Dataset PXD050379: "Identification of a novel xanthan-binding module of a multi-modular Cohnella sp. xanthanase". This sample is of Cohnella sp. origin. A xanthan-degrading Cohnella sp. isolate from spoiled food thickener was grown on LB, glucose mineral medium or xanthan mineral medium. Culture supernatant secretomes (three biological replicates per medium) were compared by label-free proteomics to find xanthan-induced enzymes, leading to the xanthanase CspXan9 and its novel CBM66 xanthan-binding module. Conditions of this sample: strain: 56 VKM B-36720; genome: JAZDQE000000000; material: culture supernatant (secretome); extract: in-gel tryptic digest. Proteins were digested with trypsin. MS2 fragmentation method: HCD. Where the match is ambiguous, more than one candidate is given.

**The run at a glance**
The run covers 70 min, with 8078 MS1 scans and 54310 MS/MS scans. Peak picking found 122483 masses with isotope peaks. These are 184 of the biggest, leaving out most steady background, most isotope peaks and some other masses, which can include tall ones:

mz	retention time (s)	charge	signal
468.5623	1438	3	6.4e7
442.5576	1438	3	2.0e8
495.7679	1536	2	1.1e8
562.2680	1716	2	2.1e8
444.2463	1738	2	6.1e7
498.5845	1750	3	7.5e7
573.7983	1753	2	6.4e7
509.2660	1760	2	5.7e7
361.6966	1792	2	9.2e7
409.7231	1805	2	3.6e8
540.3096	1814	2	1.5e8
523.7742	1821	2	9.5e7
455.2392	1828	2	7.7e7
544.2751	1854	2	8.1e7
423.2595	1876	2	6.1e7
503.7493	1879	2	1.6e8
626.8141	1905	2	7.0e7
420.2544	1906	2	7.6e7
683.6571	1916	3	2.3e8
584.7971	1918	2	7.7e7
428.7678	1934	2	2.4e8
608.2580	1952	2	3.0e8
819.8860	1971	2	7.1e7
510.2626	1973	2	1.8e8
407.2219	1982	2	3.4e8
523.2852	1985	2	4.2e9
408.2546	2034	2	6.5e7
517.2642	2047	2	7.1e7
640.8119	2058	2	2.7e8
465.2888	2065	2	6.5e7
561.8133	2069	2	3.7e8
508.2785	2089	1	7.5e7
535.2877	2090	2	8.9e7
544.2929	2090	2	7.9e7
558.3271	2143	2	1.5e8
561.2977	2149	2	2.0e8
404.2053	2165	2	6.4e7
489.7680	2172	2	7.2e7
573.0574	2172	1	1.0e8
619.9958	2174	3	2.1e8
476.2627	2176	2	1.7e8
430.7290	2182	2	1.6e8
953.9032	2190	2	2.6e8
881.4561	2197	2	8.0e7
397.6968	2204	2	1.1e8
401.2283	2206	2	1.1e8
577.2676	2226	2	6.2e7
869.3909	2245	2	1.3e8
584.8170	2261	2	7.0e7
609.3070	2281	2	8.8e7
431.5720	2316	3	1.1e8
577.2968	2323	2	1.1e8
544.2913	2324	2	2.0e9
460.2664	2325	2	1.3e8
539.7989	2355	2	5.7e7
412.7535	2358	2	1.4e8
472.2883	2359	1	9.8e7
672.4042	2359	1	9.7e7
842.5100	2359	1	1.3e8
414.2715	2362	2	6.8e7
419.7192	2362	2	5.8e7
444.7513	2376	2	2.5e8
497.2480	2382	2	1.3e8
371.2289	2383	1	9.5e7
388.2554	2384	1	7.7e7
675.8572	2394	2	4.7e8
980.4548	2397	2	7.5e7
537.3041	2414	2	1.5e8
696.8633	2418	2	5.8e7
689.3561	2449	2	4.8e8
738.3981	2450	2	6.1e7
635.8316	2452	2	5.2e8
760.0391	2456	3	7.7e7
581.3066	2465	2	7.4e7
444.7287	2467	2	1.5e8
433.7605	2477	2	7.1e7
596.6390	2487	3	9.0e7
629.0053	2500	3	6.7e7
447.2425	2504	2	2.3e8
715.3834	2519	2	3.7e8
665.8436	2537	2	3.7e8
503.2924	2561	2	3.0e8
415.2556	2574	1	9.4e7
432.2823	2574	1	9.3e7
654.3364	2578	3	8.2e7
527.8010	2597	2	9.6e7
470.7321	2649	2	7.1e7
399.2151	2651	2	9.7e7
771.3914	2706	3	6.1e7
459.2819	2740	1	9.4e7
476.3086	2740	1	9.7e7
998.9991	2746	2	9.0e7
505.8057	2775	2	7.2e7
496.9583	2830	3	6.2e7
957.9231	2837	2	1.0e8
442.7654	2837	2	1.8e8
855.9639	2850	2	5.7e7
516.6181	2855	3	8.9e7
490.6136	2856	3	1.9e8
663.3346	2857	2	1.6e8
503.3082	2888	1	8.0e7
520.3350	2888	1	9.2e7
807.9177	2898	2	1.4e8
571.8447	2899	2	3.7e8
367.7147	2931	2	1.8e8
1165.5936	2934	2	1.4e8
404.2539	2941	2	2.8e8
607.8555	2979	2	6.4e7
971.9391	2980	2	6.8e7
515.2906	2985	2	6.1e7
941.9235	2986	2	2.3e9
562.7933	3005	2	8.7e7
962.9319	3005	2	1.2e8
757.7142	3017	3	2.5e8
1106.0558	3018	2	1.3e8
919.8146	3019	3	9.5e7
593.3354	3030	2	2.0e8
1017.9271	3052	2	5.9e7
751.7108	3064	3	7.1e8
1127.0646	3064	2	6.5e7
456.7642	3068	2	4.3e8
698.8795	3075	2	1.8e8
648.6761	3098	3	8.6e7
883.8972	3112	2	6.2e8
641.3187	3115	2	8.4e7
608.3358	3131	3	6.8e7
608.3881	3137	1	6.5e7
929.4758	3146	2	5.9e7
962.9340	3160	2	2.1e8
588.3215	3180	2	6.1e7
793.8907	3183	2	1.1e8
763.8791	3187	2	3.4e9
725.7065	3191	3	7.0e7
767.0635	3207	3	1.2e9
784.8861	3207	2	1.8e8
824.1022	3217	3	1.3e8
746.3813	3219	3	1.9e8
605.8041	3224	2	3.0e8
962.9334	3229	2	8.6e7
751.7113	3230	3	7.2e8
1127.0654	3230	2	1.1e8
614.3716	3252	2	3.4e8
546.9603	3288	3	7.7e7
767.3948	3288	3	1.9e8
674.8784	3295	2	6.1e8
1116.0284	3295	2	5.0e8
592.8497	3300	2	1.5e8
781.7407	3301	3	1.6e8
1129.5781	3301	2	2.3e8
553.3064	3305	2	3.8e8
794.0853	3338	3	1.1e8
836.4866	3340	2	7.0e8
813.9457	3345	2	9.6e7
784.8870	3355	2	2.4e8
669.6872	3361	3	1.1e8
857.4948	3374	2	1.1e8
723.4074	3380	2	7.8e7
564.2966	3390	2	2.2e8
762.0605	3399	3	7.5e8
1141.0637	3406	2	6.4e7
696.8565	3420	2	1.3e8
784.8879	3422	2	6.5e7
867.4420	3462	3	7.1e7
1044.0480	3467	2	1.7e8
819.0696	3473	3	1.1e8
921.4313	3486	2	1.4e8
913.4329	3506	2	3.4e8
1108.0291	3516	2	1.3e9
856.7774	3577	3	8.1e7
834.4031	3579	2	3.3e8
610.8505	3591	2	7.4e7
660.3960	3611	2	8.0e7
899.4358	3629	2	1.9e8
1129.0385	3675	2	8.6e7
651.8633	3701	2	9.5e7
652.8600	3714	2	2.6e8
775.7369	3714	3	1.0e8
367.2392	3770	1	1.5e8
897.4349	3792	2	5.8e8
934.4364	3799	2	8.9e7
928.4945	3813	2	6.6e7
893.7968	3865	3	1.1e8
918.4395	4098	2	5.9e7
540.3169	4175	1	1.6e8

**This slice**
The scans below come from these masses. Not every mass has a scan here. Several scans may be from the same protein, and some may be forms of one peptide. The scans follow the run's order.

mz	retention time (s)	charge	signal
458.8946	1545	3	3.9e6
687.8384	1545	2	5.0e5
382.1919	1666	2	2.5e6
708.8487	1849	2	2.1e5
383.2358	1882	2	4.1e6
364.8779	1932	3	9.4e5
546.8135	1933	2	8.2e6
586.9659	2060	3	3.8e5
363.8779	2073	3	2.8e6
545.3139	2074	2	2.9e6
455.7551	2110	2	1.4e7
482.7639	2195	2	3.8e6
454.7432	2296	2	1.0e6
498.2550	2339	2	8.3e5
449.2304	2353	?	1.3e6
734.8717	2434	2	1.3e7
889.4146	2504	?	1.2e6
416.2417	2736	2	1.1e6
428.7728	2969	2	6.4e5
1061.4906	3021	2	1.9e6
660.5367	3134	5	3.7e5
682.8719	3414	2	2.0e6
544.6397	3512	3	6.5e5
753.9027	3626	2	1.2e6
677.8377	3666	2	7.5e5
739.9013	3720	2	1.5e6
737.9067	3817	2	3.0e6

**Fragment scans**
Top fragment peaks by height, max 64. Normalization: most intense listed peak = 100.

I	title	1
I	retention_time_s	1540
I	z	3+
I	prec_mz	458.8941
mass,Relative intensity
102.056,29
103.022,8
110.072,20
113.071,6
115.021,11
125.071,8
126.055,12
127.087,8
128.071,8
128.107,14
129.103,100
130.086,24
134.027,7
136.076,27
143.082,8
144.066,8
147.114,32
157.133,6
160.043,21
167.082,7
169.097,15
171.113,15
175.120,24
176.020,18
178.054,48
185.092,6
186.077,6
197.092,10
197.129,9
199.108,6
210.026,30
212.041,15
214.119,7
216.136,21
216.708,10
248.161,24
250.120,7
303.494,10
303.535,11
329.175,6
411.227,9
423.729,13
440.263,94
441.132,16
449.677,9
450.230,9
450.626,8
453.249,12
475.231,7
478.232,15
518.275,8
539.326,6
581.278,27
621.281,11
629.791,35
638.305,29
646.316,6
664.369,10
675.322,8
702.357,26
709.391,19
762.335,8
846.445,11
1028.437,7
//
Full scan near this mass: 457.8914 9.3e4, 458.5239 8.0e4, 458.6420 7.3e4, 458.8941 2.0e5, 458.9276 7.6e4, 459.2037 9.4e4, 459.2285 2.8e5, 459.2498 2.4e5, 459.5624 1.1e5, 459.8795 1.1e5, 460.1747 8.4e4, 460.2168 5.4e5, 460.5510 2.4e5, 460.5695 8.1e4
Likeliest peptide: VNGEEHGQLYTK
Confidence in the match: firm, 99%
Protein: Gfo/Idh/MocA family oxidoreductase (KB449_19410, A0ABT6TJY5, Cohnella hashimotonis)
Labelled peaks: 102.056 immonium E | 110.072 immonium H | 129.103 y(1)-H2O | 130.086 y(1)-NH3 | 136.076 immonium Y | 147.114 y(1) | 197.092 b(2)-NH3 | 214.119 b(2) | 248.161 y(2) | 411.227 y(3) | 423.729 y(7)^2+ | 581.278 y(10)^2+ | 629.791 y(11)-NH3^2+ | 638.305 y(11)^2+ | 709.391 y(6) | 846.445 y(7)

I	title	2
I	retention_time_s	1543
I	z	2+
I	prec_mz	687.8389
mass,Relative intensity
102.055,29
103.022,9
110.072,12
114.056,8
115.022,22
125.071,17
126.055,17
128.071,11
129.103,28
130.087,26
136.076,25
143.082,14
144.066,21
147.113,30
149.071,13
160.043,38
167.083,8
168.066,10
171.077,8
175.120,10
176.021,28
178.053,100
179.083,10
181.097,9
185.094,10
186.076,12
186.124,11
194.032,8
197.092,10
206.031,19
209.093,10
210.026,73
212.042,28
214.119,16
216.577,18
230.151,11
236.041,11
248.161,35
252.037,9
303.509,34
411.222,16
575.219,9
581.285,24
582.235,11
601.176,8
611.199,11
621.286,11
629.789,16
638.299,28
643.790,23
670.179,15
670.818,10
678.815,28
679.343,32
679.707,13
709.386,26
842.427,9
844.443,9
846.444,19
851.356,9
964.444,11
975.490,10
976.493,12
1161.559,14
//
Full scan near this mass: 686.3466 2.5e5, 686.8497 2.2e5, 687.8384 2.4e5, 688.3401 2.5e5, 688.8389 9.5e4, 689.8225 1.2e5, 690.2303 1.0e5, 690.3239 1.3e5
The same neutral mass as scan 1, at another charge and at about the same time. Recurring here: that scan's b(2), y(1), y(2), y(3), y(6), y(7), y(10)^2+ and y(11)^2+.
Likeliest peptide: VNGEEHGQLYTK
Confidence in the match: firm, 99%
Protein: Gfo/Idh/MocA family oxidoreductase (KB449_19410, A0ABT6TJY5, Cohnella hashimotonis)
Labelled peaks: 102.055 immonium E | 110.072 immonium H | 129.103 y(1)-H2O | 130.087 y(1)-NH3 | 136.076 immonium Y | 147.113 y(1) | 186.124 a(2) | 197.092 b(2)-NH3 | 214.119 b(2) | 230.151 y(2)-H2O | 248.161 y(2) | 411.222 y(3) | 581.285 y(10)^2+ | 629.789 y(11)-NH3^2+ | 638.299 y(11)^2+ | 709.386 y(6) | 846.444 y(7) | 851.356 b(8) | 964.444 b(9) | 975.490 y(8) | 976.493 y(8) iso1 | 1161.559 y(10)

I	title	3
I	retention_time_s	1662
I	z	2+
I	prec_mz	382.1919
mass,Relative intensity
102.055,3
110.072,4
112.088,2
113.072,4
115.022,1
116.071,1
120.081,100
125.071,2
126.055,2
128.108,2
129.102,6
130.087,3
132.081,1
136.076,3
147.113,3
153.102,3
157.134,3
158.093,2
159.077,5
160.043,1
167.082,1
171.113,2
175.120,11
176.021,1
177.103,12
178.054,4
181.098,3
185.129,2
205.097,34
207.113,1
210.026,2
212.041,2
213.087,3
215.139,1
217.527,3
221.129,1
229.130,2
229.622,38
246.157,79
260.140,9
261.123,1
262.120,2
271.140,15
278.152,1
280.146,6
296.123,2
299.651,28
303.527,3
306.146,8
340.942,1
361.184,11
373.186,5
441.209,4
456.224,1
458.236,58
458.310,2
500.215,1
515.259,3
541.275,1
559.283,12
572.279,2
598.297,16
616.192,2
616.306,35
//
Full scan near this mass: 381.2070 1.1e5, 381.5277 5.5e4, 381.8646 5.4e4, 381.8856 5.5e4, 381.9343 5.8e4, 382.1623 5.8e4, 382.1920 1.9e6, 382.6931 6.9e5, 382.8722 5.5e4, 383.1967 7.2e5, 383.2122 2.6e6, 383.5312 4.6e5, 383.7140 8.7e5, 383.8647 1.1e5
Likeliest peptide: FGTPDAR
Confidence in the match: firm, 99%
Protein: Gfo/Idh/MocA family oxidoreductase (KB449_19410, A0ABT6TJY5, Cohnella hashimotonis)
Labelled peaks: 112.088 immonium R-NH3 | 120.081 immonium F | 158.093 y(1)-NH3 | 159.077 int. GT | 175.120 y(1) | 177.103 a(2) | 205.097 b(2) | 213.087 int. PD | 229.130 y(2)-NH3 | 229.622 y(4)^2+ | 246.157 y(2) | 271.140 y(5)-H2O^2+ | 278.152 a(3) | 280.146 y(5)^2+ | 299.651 y(6)-H2O^2+ | 306.146 b(3) | 361.184 y(3) | 373.186 p-H2O^2+ | 441.209 y(4)-NH3 | 458.236 y(4) | 500.215 b(5)-H2O | 541.275 y(5)-H2O | 559.283 y(5) | 598.297 y(6)-H2O | 616.306 y(6)

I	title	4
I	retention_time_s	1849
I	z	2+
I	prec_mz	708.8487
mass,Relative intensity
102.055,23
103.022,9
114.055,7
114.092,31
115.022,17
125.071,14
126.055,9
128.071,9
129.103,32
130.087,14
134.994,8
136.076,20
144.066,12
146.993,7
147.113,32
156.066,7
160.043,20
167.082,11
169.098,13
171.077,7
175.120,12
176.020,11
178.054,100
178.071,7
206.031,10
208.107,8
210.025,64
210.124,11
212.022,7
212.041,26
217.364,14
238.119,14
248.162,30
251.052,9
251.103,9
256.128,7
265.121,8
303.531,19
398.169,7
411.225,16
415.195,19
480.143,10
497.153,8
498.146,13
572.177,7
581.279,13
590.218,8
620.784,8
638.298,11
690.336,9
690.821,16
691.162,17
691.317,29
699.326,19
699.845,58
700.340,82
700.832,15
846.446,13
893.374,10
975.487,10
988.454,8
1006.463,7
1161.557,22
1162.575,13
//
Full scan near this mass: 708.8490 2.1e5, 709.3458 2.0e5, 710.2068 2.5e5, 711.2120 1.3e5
Against scan 2, this peptide measures about 42.02 Da heavier. Recurring here: scan 2's y(1), y(2), y(3), y(7), y(8), y(10), y(10)^2+ and y(11)^2+. Shifted by that mass: that scan's b(8) to 893.374, b(9) to 1006.463.
Likeliest peptide: [+42.0106]-VNGEEHGQLYTK
Confidence in the match: good, 85%
Lower-ranked matches: other - speculative, 15%
Protein: Gfo/Idh/MocA family oxidoreductase (KB449_19410, A0ABT6TJY5, Cohnella hashimotonis)
Labelled peaks: 102.055 immonium E | 114.092 a(1) | 129.103 y(1)-H2O | 130.087 y(1)-NH3 | 136.076 immonium Y | 147.113 y(1) | 238.119 b(2)-H2O | 248.162 y(2) | 256.128 b(2) | 411.225 y(3) | 581.279 y(10)^2+ | 638.298 y(11)^2+ | 699.845 p-H2O^2+ | 700.340 p-NH3^2+ | 846.446 y(7) | 893.374 b(8) | 975.487 y(8) | 988.454 b(9)-H2O | 1006.463 b(9) | 1161.557 y(10)

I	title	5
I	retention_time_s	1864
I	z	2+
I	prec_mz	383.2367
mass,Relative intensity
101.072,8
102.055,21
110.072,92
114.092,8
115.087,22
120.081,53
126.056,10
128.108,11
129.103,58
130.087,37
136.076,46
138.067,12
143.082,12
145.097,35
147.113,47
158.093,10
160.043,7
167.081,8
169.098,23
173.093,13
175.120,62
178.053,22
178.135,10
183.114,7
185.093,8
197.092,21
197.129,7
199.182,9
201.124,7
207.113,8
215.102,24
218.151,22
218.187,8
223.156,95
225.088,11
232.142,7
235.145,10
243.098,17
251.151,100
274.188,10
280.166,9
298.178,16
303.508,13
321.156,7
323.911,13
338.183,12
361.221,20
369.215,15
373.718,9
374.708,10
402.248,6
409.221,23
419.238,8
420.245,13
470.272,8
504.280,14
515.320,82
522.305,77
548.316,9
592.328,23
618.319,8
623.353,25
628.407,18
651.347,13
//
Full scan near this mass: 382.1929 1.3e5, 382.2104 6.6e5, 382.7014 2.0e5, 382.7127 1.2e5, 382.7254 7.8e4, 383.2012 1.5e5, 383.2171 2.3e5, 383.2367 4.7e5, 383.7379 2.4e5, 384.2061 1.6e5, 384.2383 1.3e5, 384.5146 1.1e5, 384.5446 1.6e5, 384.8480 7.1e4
Likeliest peptide: HLPSLAK
Confidence in the match: good, 85%
Lower-ranked matches: other - speculative, 15%
Protein: Gfo/Idh/MocA family oxidoreductase (KB449_19410, A0ABT6TJY5, Cohnella hashimotonis)
Labelled peaks: 110.072 immonium H | 129.103 y(1)-H2O | 130.087 y(1)-NH3 | 147.113 y(1) | 201.124 y(2)-NH3 | 218.151 y(2) | 223.156 a(2) | 251.151 b(2) | 280.166 int. LPS-H2O | 298.178 int. LPS | 369.215 int. PSLA | 515.320 y(5) | 548.316 b(5) | 628.407 y(6)

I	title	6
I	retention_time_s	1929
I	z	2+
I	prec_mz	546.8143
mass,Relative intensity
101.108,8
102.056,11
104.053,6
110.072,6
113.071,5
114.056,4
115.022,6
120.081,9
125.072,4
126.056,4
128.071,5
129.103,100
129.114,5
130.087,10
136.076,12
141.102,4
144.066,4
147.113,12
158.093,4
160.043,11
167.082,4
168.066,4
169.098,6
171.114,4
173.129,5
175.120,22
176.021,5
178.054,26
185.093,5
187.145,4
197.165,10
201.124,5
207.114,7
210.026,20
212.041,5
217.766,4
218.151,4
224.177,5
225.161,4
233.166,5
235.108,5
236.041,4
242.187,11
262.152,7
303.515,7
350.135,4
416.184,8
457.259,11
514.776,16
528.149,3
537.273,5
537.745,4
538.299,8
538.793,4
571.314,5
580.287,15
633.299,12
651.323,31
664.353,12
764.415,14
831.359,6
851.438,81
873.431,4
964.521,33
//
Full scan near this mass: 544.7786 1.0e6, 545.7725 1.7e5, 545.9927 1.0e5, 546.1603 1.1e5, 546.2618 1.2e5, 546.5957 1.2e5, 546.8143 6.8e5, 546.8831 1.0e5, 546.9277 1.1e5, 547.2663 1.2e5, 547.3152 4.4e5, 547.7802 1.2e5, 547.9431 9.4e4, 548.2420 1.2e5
Likeliest peptide: KLSIAYQNR
Confidence in the match: firm, 99%
Protein: Gfo/Idh/MocA family oxidoreductase (KB449_19410, A0ABT6TJY5, Cohnella hashimotonis)
Labelled peaks: 101.108 a(1) | 129.114 immonium R | 136.076 immonium Y | 158.093 y(1)-NH3 | 175.120 y(1) | 224.177 b(2)-H2O | 225.161 b(2)-NH3 | 242.187 b(2) | 538.299 p-NH3^2+ | 580.287 y(4) | 651.323 y(5) | 764.415 y(6) | 851.438 y(7) | 964.521 y(8)

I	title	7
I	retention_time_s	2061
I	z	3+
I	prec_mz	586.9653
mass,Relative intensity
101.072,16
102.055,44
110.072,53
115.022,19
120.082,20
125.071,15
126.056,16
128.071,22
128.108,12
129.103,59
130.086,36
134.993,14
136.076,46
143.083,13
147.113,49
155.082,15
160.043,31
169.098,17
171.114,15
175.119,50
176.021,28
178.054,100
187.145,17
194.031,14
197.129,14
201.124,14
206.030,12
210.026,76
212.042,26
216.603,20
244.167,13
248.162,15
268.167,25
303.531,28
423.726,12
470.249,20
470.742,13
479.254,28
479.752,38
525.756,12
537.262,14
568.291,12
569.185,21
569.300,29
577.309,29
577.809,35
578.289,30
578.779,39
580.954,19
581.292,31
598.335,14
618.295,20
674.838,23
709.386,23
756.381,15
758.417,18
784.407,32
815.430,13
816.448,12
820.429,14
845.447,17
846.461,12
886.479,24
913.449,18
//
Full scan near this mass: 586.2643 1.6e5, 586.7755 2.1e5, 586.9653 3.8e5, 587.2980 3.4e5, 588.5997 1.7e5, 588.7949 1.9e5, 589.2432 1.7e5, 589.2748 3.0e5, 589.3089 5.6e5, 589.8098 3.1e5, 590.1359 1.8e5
Compared with scan 2, this peptide measures about 384.21 Da heavier. The peaks in common include scan 2's y(1), y(2), y(6) and y(7). Shifted by that mass: scan 2's b(2) to 598.335 (b(6) here).
Likeliest peptide: GGLRVN[+0.9840]GEEHGQLYTK
Confidence in the match: good, 95%
Protein: Gfo/Idh/MocA family oxidoreductase (KB449_19410, A0ABT6TJY5, Cohnella hashimotonis)
Labelled peaks: 101.072 immonium Q | 102.055 immonium E | 110.072 immonium H | 129.103 y(1)-H2O | 130.086 y(1)-NH3 | 136.076 immonium Y | 147.113 y(1) | 248.162 y(2) | 423.726 y(7)^2+ | 479.254 y(8)-H2O^2+ | 525.756 b(10)^2+ | 580.954 p-H2O^3+ | 581.292 p-NH3^3+ | 598.335 b(6) | 618.295 b(12)^2+ | 674.838 b(13)^2+ | 709.386 y(6) | 756.381 b(14)^2+ | 784.407 b(8) | 846.461 y(7) | 913.449 b(9)

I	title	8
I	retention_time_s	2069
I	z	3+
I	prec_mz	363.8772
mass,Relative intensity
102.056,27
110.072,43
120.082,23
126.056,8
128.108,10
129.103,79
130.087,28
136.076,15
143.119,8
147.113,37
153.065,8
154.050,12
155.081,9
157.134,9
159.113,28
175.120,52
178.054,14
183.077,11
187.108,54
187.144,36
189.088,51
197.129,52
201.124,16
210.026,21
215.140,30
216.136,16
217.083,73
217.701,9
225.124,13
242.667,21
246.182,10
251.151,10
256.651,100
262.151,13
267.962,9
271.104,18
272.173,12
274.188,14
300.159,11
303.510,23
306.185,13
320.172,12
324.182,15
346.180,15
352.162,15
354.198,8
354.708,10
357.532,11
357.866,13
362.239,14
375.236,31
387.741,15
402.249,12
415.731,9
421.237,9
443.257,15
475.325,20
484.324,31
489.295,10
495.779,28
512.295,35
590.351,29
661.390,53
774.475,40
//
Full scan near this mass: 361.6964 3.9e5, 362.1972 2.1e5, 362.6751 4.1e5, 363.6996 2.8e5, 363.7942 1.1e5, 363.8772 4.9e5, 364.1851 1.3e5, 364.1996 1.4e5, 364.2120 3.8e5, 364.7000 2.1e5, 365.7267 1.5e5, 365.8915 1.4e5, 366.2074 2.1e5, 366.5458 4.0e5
Likeliest peptide: VSELADLSKK
Confidence in the match: firm, 99%
Protein: HU family DNA-binding protein (KB449_10905, A0ABT6TF80, Cohnella hashimotonis)
Labelled peaks: 102.056 immonium E | 129.103 y(1)-H2O | 130.087 y(1)-NH3 | 147.113 y(1) | 159.113 a(2) | 187.108 b(2) | 300.159 int. LAD | 362.239 y(3) | 387.741 y(7)^2+ | 443.257 y(8)-H2O^2+ | 475.325 y(4) | 495.779 y(9)^2+ | 590.351 y(5) | 661.390 y(6) | 774.475 y(7)

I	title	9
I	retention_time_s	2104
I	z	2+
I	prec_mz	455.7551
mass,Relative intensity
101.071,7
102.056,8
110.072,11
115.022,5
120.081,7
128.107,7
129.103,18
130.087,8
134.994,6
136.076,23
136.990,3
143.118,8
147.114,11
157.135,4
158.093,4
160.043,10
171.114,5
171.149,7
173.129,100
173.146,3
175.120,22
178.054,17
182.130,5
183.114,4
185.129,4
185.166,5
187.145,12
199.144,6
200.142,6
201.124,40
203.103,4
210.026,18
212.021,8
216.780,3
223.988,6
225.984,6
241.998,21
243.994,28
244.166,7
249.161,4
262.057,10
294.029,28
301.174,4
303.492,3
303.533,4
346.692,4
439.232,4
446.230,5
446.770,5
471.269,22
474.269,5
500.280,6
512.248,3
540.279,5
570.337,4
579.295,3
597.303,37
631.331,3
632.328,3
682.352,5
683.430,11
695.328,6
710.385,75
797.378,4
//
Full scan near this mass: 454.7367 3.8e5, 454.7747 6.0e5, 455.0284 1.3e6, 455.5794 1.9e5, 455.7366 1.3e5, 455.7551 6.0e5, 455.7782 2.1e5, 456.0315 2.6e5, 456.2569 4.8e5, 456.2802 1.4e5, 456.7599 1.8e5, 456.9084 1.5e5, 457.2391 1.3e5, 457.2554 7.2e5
Likeliest peptide: TVLGTTYR
Confidence in the match: firm, 99%
Protein: Gfo/Idh/MocA family oxidoreductase (KB449_19410, A0ABT6TJY5, Cohnella hashimotonis)
Labelled peaks: 136.076 immonium Y | 143.118 int. LG-CO | 158.093 y(1)-NH3 | 171.114 int. LG | 173.129 a(2) | 175.120 y(1) | 183.114 b(2)-H2O | 201.124 b(2) | 203.103 int. TT | 346.692 y(6)-H2O^2+ | 439.232 y(3) | 540.279 y(4) | 579.295 y(5)-H2O | 597.303 y(5) | 710.385 y(6)

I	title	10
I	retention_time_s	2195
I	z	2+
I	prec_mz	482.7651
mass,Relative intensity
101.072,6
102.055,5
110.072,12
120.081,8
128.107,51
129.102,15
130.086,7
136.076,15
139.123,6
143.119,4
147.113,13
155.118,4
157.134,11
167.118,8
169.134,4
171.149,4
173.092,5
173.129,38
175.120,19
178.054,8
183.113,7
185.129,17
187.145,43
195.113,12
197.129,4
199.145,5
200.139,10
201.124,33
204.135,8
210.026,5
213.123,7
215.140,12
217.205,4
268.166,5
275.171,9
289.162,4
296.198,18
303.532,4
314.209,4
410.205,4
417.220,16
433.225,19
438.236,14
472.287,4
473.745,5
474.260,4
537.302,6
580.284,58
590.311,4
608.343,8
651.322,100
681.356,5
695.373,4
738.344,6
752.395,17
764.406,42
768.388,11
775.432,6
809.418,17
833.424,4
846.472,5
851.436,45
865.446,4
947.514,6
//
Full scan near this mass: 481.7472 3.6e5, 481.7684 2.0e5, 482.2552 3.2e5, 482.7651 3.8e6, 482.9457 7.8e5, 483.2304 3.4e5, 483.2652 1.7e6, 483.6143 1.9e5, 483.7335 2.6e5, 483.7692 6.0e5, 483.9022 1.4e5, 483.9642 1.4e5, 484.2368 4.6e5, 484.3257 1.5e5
Compared with scan 6, the neutral mass is about 128.10 Da lighter. Recurring here: that scan's y(1), y(4), y(5), y(6) and y(7).
Likeliest peptide: LSIAYQNR
Confidence in the match: firm, 99%
Protein: Gfo/Idh/MocA family oxidoreductase (KB449_19410, A0ABT6TJY5, Cohnella hashimotonis)
Labelled peaks: 101.072 immonium Q | 136.076 immonium Y | 157.134 int. IA-CO | 173.129 a(2) | 175.120 y(1) | 183.113 b(2)-H2O | 185.129 int. IA | 201.124 b(2) | 289.162 y(2) | 296.198 b(3)-H2O | 314.209 b(3) | 417.220 y(3) | 580.284 y(4) | 651.322 y(5) | 764.406 y(6) | 833.424 y(7)-H2O | 851.436 y(7)

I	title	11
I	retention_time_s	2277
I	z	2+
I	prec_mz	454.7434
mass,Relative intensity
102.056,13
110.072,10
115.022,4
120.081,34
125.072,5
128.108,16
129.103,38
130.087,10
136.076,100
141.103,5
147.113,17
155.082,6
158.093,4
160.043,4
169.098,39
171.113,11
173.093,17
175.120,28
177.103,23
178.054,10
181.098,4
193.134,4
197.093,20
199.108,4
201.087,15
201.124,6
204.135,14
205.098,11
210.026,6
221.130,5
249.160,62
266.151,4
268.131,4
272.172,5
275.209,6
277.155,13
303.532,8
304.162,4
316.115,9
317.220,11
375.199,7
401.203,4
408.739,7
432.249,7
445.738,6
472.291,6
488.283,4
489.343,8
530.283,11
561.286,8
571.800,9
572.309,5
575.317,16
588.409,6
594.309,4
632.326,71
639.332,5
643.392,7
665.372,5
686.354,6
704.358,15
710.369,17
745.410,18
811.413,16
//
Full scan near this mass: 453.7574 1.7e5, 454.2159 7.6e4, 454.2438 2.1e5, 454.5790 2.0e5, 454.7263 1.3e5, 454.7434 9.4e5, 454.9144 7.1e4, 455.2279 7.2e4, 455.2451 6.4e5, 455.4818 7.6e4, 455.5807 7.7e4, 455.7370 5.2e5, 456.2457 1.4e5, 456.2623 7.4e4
Likeliest peptide: YLAEDLGK
Confidence in the match: firm, 99%
Protein: Enoyl-[acyl-carrier-protein] reductase [NADH] (fabI, A0ABT6TEU0, Cohnella hashimotonis)
Labelled peaks: 102.056 immonium E | 129.103 y(1)-H2O | 130.087 y(1)-NH3 | 136.076 immonium Y | 147.113 y(1) | 204.135 y(2) | 249.160 a(2) | 277.155 b(2) | 316.115 int. AED | 317.220 y(3) | 432.249 y(4) | 445.738 p-H2O^2+ | 561.286 y(5) | 632.326 y(6) | 745.410 y(7)

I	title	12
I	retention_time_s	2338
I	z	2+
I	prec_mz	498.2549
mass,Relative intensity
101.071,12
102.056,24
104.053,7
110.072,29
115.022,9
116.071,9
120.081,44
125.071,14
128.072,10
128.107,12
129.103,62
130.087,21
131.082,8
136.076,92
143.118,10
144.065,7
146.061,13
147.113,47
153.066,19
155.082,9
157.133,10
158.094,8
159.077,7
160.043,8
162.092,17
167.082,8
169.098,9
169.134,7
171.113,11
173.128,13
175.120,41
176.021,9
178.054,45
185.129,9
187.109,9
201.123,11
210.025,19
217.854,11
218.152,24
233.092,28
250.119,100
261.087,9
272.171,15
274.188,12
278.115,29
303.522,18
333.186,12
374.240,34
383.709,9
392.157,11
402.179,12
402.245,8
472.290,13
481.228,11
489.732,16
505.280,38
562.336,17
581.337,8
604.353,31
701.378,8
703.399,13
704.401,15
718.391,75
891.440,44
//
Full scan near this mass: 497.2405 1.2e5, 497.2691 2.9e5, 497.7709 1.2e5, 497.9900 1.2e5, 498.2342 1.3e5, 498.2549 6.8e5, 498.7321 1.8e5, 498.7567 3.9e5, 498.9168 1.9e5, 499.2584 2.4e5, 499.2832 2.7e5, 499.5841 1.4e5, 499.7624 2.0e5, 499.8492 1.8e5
Likeliest peptide: NYNVMGVAK
Confidence in the match: firm, 99%
Protein: Enoyl-[acyl-carrier-protein] reductase [NADH] (fabI, A0ABT6TEU0, Cohnella hashimotonis)
Labelled peaks: 104.053 immonium M | 129.103 y(1)-H2O | 130.087 y(1)-NH3 | 136.076 immonium Y | 143.118 int. VA-CO | 147.113 y(1) | 171.113 int. VA | 201.123 y(2)-NH3 | 218.152 y(2) | 250.119 a(2) | 261.087 b(2)-NH3 | 278.115 b(2) | 374.240 y(4) | 392.157 b(3) | 402.179 int. NVMG | 505.280 y(5) | 604.353 y(6) | 718.391 y(7)

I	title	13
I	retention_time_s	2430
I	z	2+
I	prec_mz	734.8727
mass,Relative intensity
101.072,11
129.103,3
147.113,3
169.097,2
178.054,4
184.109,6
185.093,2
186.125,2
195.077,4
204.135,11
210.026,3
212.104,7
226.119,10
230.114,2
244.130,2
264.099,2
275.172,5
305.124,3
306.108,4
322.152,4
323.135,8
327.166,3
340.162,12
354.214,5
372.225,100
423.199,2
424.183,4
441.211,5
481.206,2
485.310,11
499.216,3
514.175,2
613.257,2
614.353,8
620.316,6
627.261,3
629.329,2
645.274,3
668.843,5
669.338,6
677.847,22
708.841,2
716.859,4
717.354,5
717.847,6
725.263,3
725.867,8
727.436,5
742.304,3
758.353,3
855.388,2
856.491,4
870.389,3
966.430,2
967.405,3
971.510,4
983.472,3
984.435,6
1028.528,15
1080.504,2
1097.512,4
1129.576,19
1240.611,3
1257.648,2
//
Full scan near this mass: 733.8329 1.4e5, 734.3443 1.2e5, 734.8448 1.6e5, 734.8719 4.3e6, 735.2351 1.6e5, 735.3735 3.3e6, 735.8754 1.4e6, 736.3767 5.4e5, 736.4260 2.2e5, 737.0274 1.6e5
Likeliest peptide: NPQTGDEIEIPAGK
Confidence in the match: firm, 99%
Protein: HU family DNA-binding protein (KB449_10905, A0ABT6TF80, Cohnella hashimotonis)
Labelled peaks: 101.072 immonium Q | 129.103 y(1)-H2O | 147.113 y(1) | 169.097 int. PA | 184.109 a(2) | 186.125 y(2)-H2O | 195.077 b(2)-NH3 | 204.135 y(2) | 212.104 b(2) | 226.119 int. PQ | 230.114 int. QT | 275.172 y(3) | 322.152 b(3)-H2O | 323.135 b(3)-NH3 | 327.166 int. PQT | 340.162 b(3) | 354.214 y(4)-H2O | 372.225 y(4) | 423.199 b(4)-H2O | 424.183 b(4)-NH3 | 441.211 b(4) | 481.206 b(5)-NH3 | 485.310 y(5) | 499.216 int. PQTGD | 613.257 b(6) | 614.353 y(6) | 620.316 y(12)-H2O^2+ | 668.843 y(13)-H2O^2+ | 669.338 y(13)-NH3^2+ | 677.847 y(13)^2+ | 725.867 p-H2O^2+ | 727.436 y(7) | 742.304 b(7) | 855.388 b(8) | 966.430 b(9)-H2O | 967.405 b(9)-NH3 | 971.510 y(9) | 984.435 b(9) | 1028.528 y(10) | 1097.512 b(10) | 1129.576 y(11) | 1240.611 y(12)-NH3 | 1257.648 y(12)

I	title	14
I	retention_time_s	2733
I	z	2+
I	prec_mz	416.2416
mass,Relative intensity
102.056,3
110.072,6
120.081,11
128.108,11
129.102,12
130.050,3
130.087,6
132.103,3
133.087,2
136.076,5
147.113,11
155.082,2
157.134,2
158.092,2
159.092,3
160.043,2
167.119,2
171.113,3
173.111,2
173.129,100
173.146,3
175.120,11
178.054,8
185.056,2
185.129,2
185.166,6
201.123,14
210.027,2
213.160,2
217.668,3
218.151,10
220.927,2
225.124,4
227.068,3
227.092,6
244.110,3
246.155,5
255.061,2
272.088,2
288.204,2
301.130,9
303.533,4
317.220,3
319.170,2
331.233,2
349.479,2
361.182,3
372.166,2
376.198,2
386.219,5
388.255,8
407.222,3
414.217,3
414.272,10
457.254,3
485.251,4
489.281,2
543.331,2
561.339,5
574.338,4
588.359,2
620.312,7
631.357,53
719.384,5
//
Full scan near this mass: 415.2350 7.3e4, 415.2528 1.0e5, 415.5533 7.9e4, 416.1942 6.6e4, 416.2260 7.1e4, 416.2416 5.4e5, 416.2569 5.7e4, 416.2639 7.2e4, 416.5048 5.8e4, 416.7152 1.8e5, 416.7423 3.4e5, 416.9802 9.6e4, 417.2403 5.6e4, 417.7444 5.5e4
Likeliest peptide: SIGWGIAK
Confidence in the match: firm, 99%
Protein: Enoyl-[acyl-carrier-protein] reductase [NADH] (fabI, A0ABT6TEU0, Cohnella hashimotonis)
Labelled peaks: 129.102 y(1)-H2O | 130.087 y(1)-NH3 | 147.113 y(1) | 157.134 int. IA-CO | 159.092 immonium W | 171.113 int. IG | 173.129 a(2) | 185.129 int. IA | 201.123 b(2) | 218.151 y(2) | 244.110 int. GW | 301.130 int. GWG | 331.233 y(3) | 388.255 y(4) | 414.217 int. IGWG | 574.338 y(5) | 631.357 y(6)

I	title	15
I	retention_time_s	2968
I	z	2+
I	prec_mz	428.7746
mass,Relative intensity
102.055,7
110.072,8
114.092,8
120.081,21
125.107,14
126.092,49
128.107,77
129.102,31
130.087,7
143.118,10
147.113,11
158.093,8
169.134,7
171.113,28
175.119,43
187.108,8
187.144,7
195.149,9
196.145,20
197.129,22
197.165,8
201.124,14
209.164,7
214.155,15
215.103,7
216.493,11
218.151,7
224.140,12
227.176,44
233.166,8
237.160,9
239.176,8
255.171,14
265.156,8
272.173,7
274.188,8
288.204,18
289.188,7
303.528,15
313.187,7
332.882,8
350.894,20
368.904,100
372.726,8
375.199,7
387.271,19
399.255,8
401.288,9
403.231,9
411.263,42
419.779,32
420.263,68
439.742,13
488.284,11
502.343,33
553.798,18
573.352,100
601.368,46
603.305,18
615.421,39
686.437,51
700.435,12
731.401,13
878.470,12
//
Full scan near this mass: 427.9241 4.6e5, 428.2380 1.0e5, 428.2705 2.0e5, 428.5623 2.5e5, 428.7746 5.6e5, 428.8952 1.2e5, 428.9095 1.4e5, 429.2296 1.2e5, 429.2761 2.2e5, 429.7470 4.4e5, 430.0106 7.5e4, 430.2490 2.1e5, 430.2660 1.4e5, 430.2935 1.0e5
Likeliest peptide: no peptide assigned

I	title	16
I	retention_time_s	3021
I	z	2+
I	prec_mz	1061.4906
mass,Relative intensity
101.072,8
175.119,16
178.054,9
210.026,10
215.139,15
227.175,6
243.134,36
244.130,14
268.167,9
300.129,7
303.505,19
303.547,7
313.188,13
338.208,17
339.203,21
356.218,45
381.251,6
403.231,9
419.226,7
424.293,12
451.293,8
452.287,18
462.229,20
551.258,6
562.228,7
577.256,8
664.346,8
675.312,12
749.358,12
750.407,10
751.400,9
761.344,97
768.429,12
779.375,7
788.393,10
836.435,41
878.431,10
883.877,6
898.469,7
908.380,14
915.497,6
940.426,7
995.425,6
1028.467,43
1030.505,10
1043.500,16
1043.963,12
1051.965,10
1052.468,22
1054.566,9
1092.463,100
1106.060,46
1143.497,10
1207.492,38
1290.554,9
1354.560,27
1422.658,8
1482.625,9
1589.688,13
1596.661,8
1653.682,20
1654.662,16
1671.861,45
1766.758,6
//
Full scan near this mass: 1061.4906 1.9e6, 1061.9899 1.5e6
Likeliest peptide: EILLGNQFDPSM[+15.9949]PSDSAER
Confidence in the match: firm, 99%
Protein: Gfo/Idh/MocA family oxidoreductase (KB449_19410, A0ABT6TJY5, Cohnella hashimotonis)
Labelled peaks: 101.072 immonium Q | 175.119 y(1) | 215.139 a(2) | 227.175 int. IL | 243.134 b(2) | 300.129 int. GNQ | 338.208 b(3)-H2O | 356.218 b(3) | 451.293 b(4)-H2O | 462.229 y(4) | 577.256 y(5) | 750.407 b(7)-H2O | 751.400 b(7)-NH3 | 761.344 y(7) | 768.429 b(7) | 883.877 y(16)^2+ | 898.469 b(8)-NH3 | 908.380 y(8) | 915.497 b(8) | 940.426 y(17)^2+ | 995.425 y(9) | 1028.467 y(10)-CH4SO | 1092.463 y(10) | 1143.497 y(11)-CH4SO | 1207.492 y(11) | 1290.554 y(12)-CH4SO | 1354.560 y(12) | 1482.625 y(13) | 1589.688 y(15)-CH4SO | 1596.661 y(14) | 1653.682 y(15) | 1766.758 y(16)

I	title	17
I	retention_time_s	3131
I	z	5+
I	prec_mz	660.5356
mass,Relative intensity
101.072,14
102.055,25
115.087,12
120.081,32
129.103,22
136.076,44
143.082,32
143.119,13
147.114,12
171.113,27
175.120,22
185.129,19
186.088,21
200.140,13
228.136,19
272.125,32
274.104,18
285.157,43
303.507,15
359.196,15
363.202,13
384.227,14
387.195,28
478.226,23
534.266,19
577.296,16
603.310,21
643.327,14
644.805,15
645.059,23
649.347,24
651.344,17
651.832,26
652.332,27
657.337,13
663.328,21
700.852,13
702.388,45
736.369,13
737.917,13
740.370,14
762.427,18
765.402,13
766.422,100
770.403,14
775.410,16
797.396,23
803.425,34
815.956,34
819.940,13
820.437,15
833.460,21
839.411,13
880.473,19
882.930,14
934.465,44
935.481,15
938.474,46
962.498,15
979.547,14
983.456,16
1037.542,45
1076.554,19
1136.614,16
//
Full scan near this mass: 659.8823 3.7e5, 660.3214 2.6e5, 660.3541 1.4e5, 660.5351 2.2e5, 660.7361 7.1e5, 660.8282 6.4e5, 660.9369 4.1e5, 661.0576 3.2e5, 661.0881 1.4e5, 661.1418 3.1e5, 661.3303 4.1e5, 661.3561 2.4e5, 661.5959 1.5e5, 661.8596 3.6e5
Likeliest peptide: IGAEAGVVHGVVHSLAFADKDELGGEYVDTSR
Confidence in the match: good, 90%
Protein: Enoyl-[acyl-carrier-protein] reductase [NADH] (fabI, A0ABT6TEU0, Cohnella hashimotonis)
Labelled peaks: 102.055 immonium E | 120.081 immonium F | 136.076 immonium Y | 143.119 a(2) | 171.113 b(2) | 175.120 y(1) | 363.202 y(3) | 478.226 y(4) | 577.296 y(5) | 740.370 y(6) | 983.456 y(9) | 1037.542 b(21)^2+
Looks chimeric with: DTGLMTVEELGR/2 at m/z 660.83, with 274.104 b(3) | 603.310 y(5) | 803.425 y(7) | 934.465 y(8)

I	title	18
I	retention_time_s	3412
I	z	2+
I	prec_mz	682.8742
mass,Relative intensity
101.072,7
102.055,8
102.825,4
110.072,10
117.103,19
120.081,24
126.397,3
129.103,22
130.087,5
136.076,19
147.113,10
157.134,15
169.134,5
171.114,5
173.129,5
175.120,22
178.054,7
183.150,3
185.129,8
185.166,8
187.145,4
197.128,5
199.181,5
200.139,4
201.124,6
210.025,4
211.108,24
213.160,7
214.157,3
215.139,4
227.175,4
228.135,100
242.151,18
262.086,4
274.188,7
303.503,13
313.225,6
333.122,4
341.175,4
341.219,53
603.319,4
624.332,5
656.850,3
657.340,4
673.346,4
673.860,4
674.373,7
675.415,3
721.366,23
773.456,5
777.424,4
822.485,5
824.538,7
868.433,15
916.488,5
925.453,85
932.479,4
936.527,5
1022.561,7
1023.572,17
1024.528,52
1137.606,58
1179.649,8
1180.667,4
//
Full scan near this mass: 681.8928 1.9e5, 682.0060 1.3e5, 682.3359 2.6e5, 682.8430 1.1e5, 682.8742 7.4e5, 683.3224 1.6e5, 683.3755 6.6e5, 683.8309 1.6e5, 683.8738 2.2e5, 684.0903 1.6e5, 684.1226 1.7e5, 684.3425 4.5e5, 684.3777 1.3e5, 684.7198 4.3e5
Likeliest peptide: VQLVGFGNFEVR
Confidence in the match: firm, 99%
Protein: HU family DNA-binding protein (KB449_10905, A0ABT6TF80, Cohnella hashimotonis)
Labelled peaks: 101.072 immonium Q | 102.055 immonium E | 120.081 immonium F | 175.120 y(1) | 185.166 int. LV-CO | 200.139 a(2) | 211.108 b(2)-NH3 | 213.160 int. LV | 214.157 int. QL-CO | 228.135 b(2) | 242.151 int. QL | 274.188 y(2) | 313.225 a(3) | 341.219 b(3) | 624.332 y(11)-H2O^2+ | 673.860 p-H2O^2+ | 721.366 y(6) | 868.433 y(7) | 925.453 y(8) | 1024.528 y(9) | 1137.606 y(10)

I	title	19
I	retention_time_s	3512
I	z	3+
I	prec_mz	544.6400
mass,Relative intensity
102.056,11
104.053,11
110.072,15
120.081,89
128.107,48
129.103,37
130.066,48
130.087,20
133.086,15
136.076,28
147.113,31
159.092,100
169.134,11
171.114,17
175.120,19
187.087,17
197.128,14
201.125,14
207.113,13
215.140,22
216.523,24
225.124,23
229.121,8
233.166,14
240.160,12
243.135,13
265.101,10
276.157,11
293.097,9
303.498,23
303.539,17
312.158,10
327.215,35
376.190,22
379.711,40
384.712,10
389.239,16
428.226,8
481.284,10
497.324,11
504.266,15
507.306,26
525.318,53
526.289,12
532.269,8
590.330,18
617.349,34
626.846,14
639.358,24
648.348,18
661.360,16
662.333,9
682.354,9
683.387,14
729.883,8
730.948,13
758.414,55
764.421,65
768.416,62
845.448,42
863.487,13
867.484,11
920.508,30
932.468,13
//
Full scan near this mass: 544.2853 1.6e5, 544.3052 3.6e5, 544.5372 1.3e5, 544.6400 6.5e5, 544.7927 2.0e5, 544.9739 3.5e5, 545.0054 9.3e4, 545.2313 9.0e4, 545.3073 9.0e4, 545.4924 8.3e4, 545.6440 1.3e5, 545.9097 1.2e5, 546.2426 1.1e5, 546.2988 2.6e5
Likeliest peptide: RAVPTWGVFLDLEK at M+1
Confidence in the match: firm, 99%
Protein: Gfo/Idh/MocA family oxidoreductase (KB449_19410, A0ABT6TJY5, Cohnella hashimotonis)
Labelled peaks: 102.056 immonium E | 120.081 immonium F | 129.103 y(1)-H2O | 130.066 y(2)-NH3^2+ | 130.087 y(1)-NH3 | 147.113 y(1) | 159.092 immonium W | 169.134 int. VP-CO | 171.114 int. AV | 197.128 int. VP | 201.125 int. LD-CO | 215.140 int. LE-CO | 225.124 int. LE-H2O | 229.121 int. LD | 243.135 int. LE | 276.157 y(2) | 327.215 b(3) | 376.190 int. FLD | 384.712 b(7)^2+ | 389.239 y(3) | 497.324 a(5) | 504.266 y(4) | 507.306 b(5)-H2O | 525.318 b(5) | 617.349 y(5) | 764.421 y(6) | 768.416 b(7) | 863.487 y(7) | 867.484 b(8) | 920.508 y(8)

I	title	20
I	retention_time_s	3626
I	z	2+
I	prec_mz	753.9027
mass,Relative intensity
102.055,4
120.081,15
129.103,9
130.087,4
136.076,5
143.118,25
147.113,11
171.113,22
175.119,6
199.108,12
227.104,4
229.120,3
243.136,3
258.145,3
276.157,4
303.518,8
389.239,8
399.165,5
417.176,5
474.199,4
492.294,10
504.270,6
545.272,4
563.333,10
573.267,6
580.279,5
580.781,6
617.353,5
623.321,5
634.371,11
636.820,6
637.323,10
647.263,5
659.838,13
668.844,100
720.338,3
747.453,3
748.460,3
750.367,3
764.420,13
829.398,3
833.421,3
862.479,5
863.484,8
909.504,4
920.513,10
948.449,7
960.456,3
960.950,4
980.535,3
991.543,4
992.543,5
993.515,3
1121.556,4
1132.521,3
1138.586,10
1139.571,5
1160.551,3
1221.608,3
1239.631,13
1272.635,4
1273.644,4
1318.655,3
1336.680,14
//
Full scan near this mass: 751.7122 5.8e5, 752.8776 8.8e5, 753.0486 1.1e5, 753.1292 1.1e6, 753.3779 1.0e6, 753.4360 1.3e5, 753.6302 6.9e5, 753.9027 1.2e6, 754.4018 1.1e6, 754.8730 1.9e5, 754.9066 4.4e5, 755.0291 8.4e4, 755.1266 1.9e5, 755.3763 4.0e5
Likeliest peptide: AVPTW[+31.9898]GVFLDLEK
Confidence in the match: good, 90%
Protein: Gfo/Idh/MocA family oxidoreductase (KB449_19410, A0ABT6TJY5, Cohnella hashimotonis)
Labelled peaks: 102.055 immonium E | 120.081 immonium F | 129.103 y(1)-H2O | 130.087 y(1)-NH3 | 143.118 a(2) | 147.113 y(1) | 171.113 b(2) | 199.108 int. PT | 229.120 int. LD | 243.136 int. LE | 258.145 y(2)-H2O | 276.157 y(2) | 389.239 y(3) | 399.165 int. PTW[+31.9898]-H2O | 417.176 int. PTW[+31.9898] | 474.199 int. PTW[+31.9898]G | 504.270 y(4) | 573.267 int. PTW[+31.9898]GV | 617.353 y(5) | 659.838 y(11)-H2O^2+ | 668.844 y(11)^2+ | 720.338 int. PTW[+31.9898]GVF | 764.420 y(6) | 863.484 y(7) | 920.513 y(8) | 1121.556 y(9)-NH3 | 1138.586 y(9) | 1221.608 y(10)-H2O | 1239.631 y(10) | 1318.655 y(11)-H2O | 1336.680 y(11)

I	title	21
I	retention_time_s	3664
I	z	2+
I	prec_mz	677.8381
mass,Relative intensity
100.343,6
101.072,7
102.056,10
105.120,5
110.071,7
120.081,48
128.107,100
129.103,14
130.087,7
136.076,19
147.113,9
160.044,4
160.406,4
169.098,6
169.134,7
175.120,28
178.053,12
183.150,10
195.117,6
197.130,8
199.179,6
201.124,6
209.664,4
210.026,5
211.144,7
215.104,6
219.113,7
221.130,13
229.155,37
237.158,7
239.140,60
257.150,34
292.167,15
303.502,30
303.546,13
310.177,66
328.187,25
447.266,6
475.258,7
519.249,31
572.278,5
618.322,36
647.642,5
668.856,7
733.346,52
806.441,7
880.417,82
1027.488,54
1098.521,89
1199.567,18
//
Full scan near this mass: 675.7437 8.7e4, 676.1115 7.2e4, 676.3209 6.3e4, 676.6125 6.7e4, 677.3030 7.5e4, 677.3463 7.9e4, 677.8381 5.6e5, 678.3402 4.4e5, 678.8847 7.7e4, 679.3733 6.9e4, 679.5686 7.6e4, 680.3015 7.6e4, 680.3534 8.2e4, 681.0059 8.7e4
Likeliest peptide: [+42.0106]-ITAFFDVSQER
Confidence in the match: good, 85%
Lower-ranked matches: other - speculative, 15%
Protein: Gfo/Idh/MocA family oxidoreductase (KB449_19410, A0ABT6TJY5, Cohnella hashimotonis)
Labelled peaks: 101.072 immonium Q | 102.056 immonium E | 120.081 immonium F | 128.107 a(1) | 175.120 y(1) | 215.104 int. DV | 219.113 int. AF | 229.155 a(2) | 239.140 b(2)-H2O | 257.150 b(2) | 310.177 b(3)-H2O | 328.187 b(3) | 475.258 b(4) | 519.249 y(4) | 618.322 y(5) | 733.346 y(6) | 880.417 y(7) | 1027.488 y(8) | 1098.521 y(9) | 1199.567 y(10)

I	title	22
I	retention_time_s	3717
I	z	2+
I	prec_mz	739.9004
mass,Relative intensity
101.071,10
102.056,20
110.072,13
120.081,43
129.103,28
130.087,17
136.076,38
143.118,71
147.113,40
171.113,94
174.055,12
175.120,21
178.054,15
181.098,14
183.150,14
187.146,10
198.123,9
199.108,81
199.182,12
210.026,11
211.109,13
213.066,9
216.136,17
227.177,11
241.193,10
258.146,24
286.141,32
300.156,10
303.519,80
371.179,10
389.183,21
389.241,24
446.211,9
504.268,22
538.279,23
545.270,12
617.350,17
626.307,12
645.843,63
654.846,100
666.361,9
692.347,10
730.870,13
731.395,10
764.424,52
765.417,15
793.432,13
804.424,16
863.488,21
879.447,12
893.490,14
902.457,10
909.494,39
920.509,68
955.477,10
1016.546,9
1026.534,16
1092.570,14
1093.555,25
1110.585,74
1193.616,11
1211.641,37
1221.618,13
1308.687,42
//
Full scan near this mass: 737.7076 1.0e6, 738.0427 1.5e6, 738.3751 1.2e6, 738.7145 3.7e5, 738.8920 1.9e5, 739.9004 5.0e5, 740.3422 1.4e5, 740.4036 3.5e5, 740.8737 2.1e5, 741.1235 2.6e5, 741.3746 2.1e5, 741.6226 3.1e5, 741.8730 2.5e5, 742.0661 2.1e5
Relative to scan 20, the neutral mass is about 28.00 Da lighter. The peaks in common include that scan's b(2), y(1), y(3), y(4), y(5), y(6), y(7) and y(8). Moved by the same mass, divided by the ion's charge: scan 20's y(9) to 1110.585, y(10) to 1211.641, y(11) to 1308.687, y(11)^2+ to 654.846.
Likeliest peptide: AVPTW[+3.9949]GVFLDLEK
Confidence in the match: good, 90%
Protein: Gfo/Idh/MocA family oxidoreductase (KB449_19410, A0ABT6TJY5, Cohnella hashimotonis)
Labelled peaks: 102.056 immonium E | 120.081 immonium F | 129.103 y(1)-H2O | 130.087 y(1)-NH3 | 143.118 a(2) | 147.113 y(1) | 171.113 b(2) | 181.098 int. PT-H2O | 199.108 int. PT | 258.146 y(2)-H2O | 389.183 int. PTW[+3.9949] | 389.241 y(3) | 504.268 y(4) | 545.270 int. PTW[+3.9949]GV | 617.350 y(5) | 645.843 y(11)-H2O^2+ | 654.846 y(11)^2+ | 764.424 y(6) | 863.488 y(7) | 920.509 y(8) | 1092.570 y(9)-H2O | 1093.555 y(9)-NH3 | 1110.585 y(9) | 1193.616 y(10)-H2O | 1211.641 y(10) | 1308.687 y(11)

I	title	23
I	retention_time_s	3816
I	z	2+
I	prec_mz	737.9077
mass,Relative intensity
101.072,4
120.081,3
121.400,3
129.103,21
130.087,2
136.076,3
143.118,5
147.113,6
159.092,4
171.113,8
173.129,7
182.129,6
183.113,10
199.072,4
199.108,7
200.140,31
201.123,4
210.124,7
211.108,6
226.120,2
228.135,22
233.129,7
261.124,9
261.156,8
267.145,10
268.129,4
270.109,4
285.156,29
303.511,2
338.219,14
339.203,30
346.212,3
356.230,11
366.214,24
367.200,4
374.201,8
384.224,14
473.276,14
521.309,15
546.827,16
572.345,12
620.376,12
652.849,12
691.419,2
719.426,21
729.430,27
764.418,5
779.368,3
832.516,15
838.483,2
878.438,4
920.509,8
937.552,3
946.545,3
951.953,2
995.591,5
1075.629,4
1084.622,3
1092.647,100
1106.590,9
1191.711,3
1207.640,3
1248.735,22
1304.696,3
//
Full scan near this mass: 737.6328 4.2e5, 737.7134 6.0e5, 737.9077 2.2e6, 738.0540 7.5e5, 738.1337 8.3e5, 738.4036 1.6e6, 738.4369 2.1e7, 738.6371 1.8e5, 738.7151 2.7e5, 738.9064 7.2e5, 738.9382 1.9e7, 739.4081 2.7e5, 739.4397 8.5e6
Relative to scan 22, this peptide measures about 3.99 Da lighter. Recurring here: that scan's b(2), y(1), y(6) and y(8). Shifted by that mass, divided by the ion's charge: scan 22's y(9) to 1106.590, y(10) to 1207.640, y(11) to 1304.696, y(11)^2+ to 652.849.
Likeliest peptide: AVPTWGVFLDLEK
Confidence in the match: good, 90%
Protein: Gfo/Idh/MocA family oxidoreductase (KB449_19410, A0ABT6TJY5, Cohnella hashimotonis)
Labelled peaks: 120.081 immonium F | 129.103 y(1)-H2O | 130.087 y(1)-NH3 | 143.118 a(2) | 147.113 y(1) | 159.092 immonium W | 171.113 b(2) | 374.201 y(6)-NH3^2+ | 652.849 y(11)^2+ | 764.418 y(6) | 920.509 y(8) | 1106.590 y(9) | 1207.640 y(10) | 1304.696 y(11)

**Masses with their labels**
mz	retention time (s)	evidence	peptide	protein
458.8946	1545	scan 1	VNGEEHGQLYTK	Gfo/Idh/MocA family oxidoreductase (A0ABT6TJY5)
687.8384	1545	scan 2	VNGEEHGQLYTK	Gfo/Idh/MocA family oxidoreductase (A0ABT6TJY5)
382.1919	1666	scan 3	FGTPDAR	Gfo/Idh/MocA family oxidoreductase (A0ABT6TJY5)
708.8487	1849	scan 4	[+42.0106]-VNGEEHGQLYTK	Gfo/Idh/MocA family oxidoreductase (A0ABT6TJY5)
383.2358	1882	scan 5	HLPSLAK	Gfo/Idh/MocA family oxidoreductase (A0ABT6TJY5)
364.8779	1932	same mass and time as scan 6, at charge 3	KLSIAYQNR	Gfo/Idh/MocA family oxidoreductase (A0ABT6TJY5)
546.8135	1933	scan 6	KLSIAYQNR	Gfo/Idh/MocA family oxidoreductase (A0ABT6TJY5)
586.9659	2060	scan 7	GGLRVN[+0.9840]GEEHGQLYTK	Gfo/Idh/MocA family oxidoreductase (A0ABT6TJY5)
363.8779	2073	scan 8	VSELADLSKK	HU family DNA-binding protein (A0ABT6TF80)
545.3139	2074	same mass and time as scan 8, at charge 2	VSELADLSKK	HU family DNA-binding protein (A0ABT6TF80)
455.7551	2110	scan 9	TVLGTTYR	Gfo/Idh/MocA family oxidoreductase (A0ABT6TJY5)
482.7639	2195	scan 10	LSIAYQNR	Gfo/Idh/MocA family oxidoreductase (A0ABT6TJY5)
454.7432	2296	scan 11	YLAEDLGK	fabI
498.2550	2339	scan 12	NYNVMGVAK	fabI
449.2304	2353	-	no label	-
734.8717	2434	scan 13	NPQTGDEIEIPAGK	HU family DNA-binding protein (A0ABT6TF80)
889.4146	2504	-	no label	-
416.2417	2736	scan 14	SIGWGIAK	fabI
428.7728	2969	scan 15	no label	-
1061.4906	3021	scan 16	EILLGNQFDPSM[+15.9949]PSDSAER	Gfo/Idh/MocA family oxidoreductase (A0ABT6TJY5)
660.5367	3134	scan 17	IGAEAGVVHGVVHSLAFADKDELGGEYVDTSR	fabI
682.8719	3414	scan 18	VQLVGFGNFEVR	HU family DNA-binding protein (A0ABT6TF80)
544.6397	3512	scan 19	RAVPTWGVFLDLEK at M+1	Gfo/Idh/MocA family oxidoreductase (A0ABT6TJY5)
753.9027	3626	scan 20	AVPTW[+31.9898]GVFLDLEK	Gfo/Idh/MocA family oxidoreductase (A0ABT6TJY5)
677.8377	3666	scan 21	[+42.0106]-ITAFFDVSQER	Gfo/Idh/MocA family oxidoreductase (A0ABT6TJY5)
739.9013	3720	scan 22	AVPTW[+3.9949]GVFLDLEK	Gfo/Idh/MocA family oxidoreductase (A0ABT6TJY5)
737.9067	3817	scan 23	AVPTWGVFLDLEK	Gfo/Idh/MocA family oxidoreductase (A0ABT6TJY5)

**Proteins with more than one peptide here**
- Scans 1, 2, 3, 4, 5, 6, 7, 9, 10, 16, 19, 20, 21, 22 and 23: 11 peptides of Gfo/Idh/MocA family oxidoreductase (KB449_19410, A0ABT6TJY5, Cohnella hashimotonis). These scans cover residues 19-25, 31-41, 49-55, 121-129, 160-173, 201-208 and 277-311 of its 356 residues.
- Scans 8, 13 and 18: 3 peptides of HU family DNA-binding protein (KB449_10905, A0ABT6TF80, Cohnella hashimotonis). These scans cover residues 10-19, 42-53 and 62-75 of its 90 residues.
- Scans 11, 12, 14 and 17: 4 peptides of Enoyl-[acyl-carrier-protein] reductase [NADH] (fabI, A0ABT6TEU0, Cohnella hashimotonis). These scans cover residues 20-27, 81-112, 157-165 and 174-181 of its 258 residues.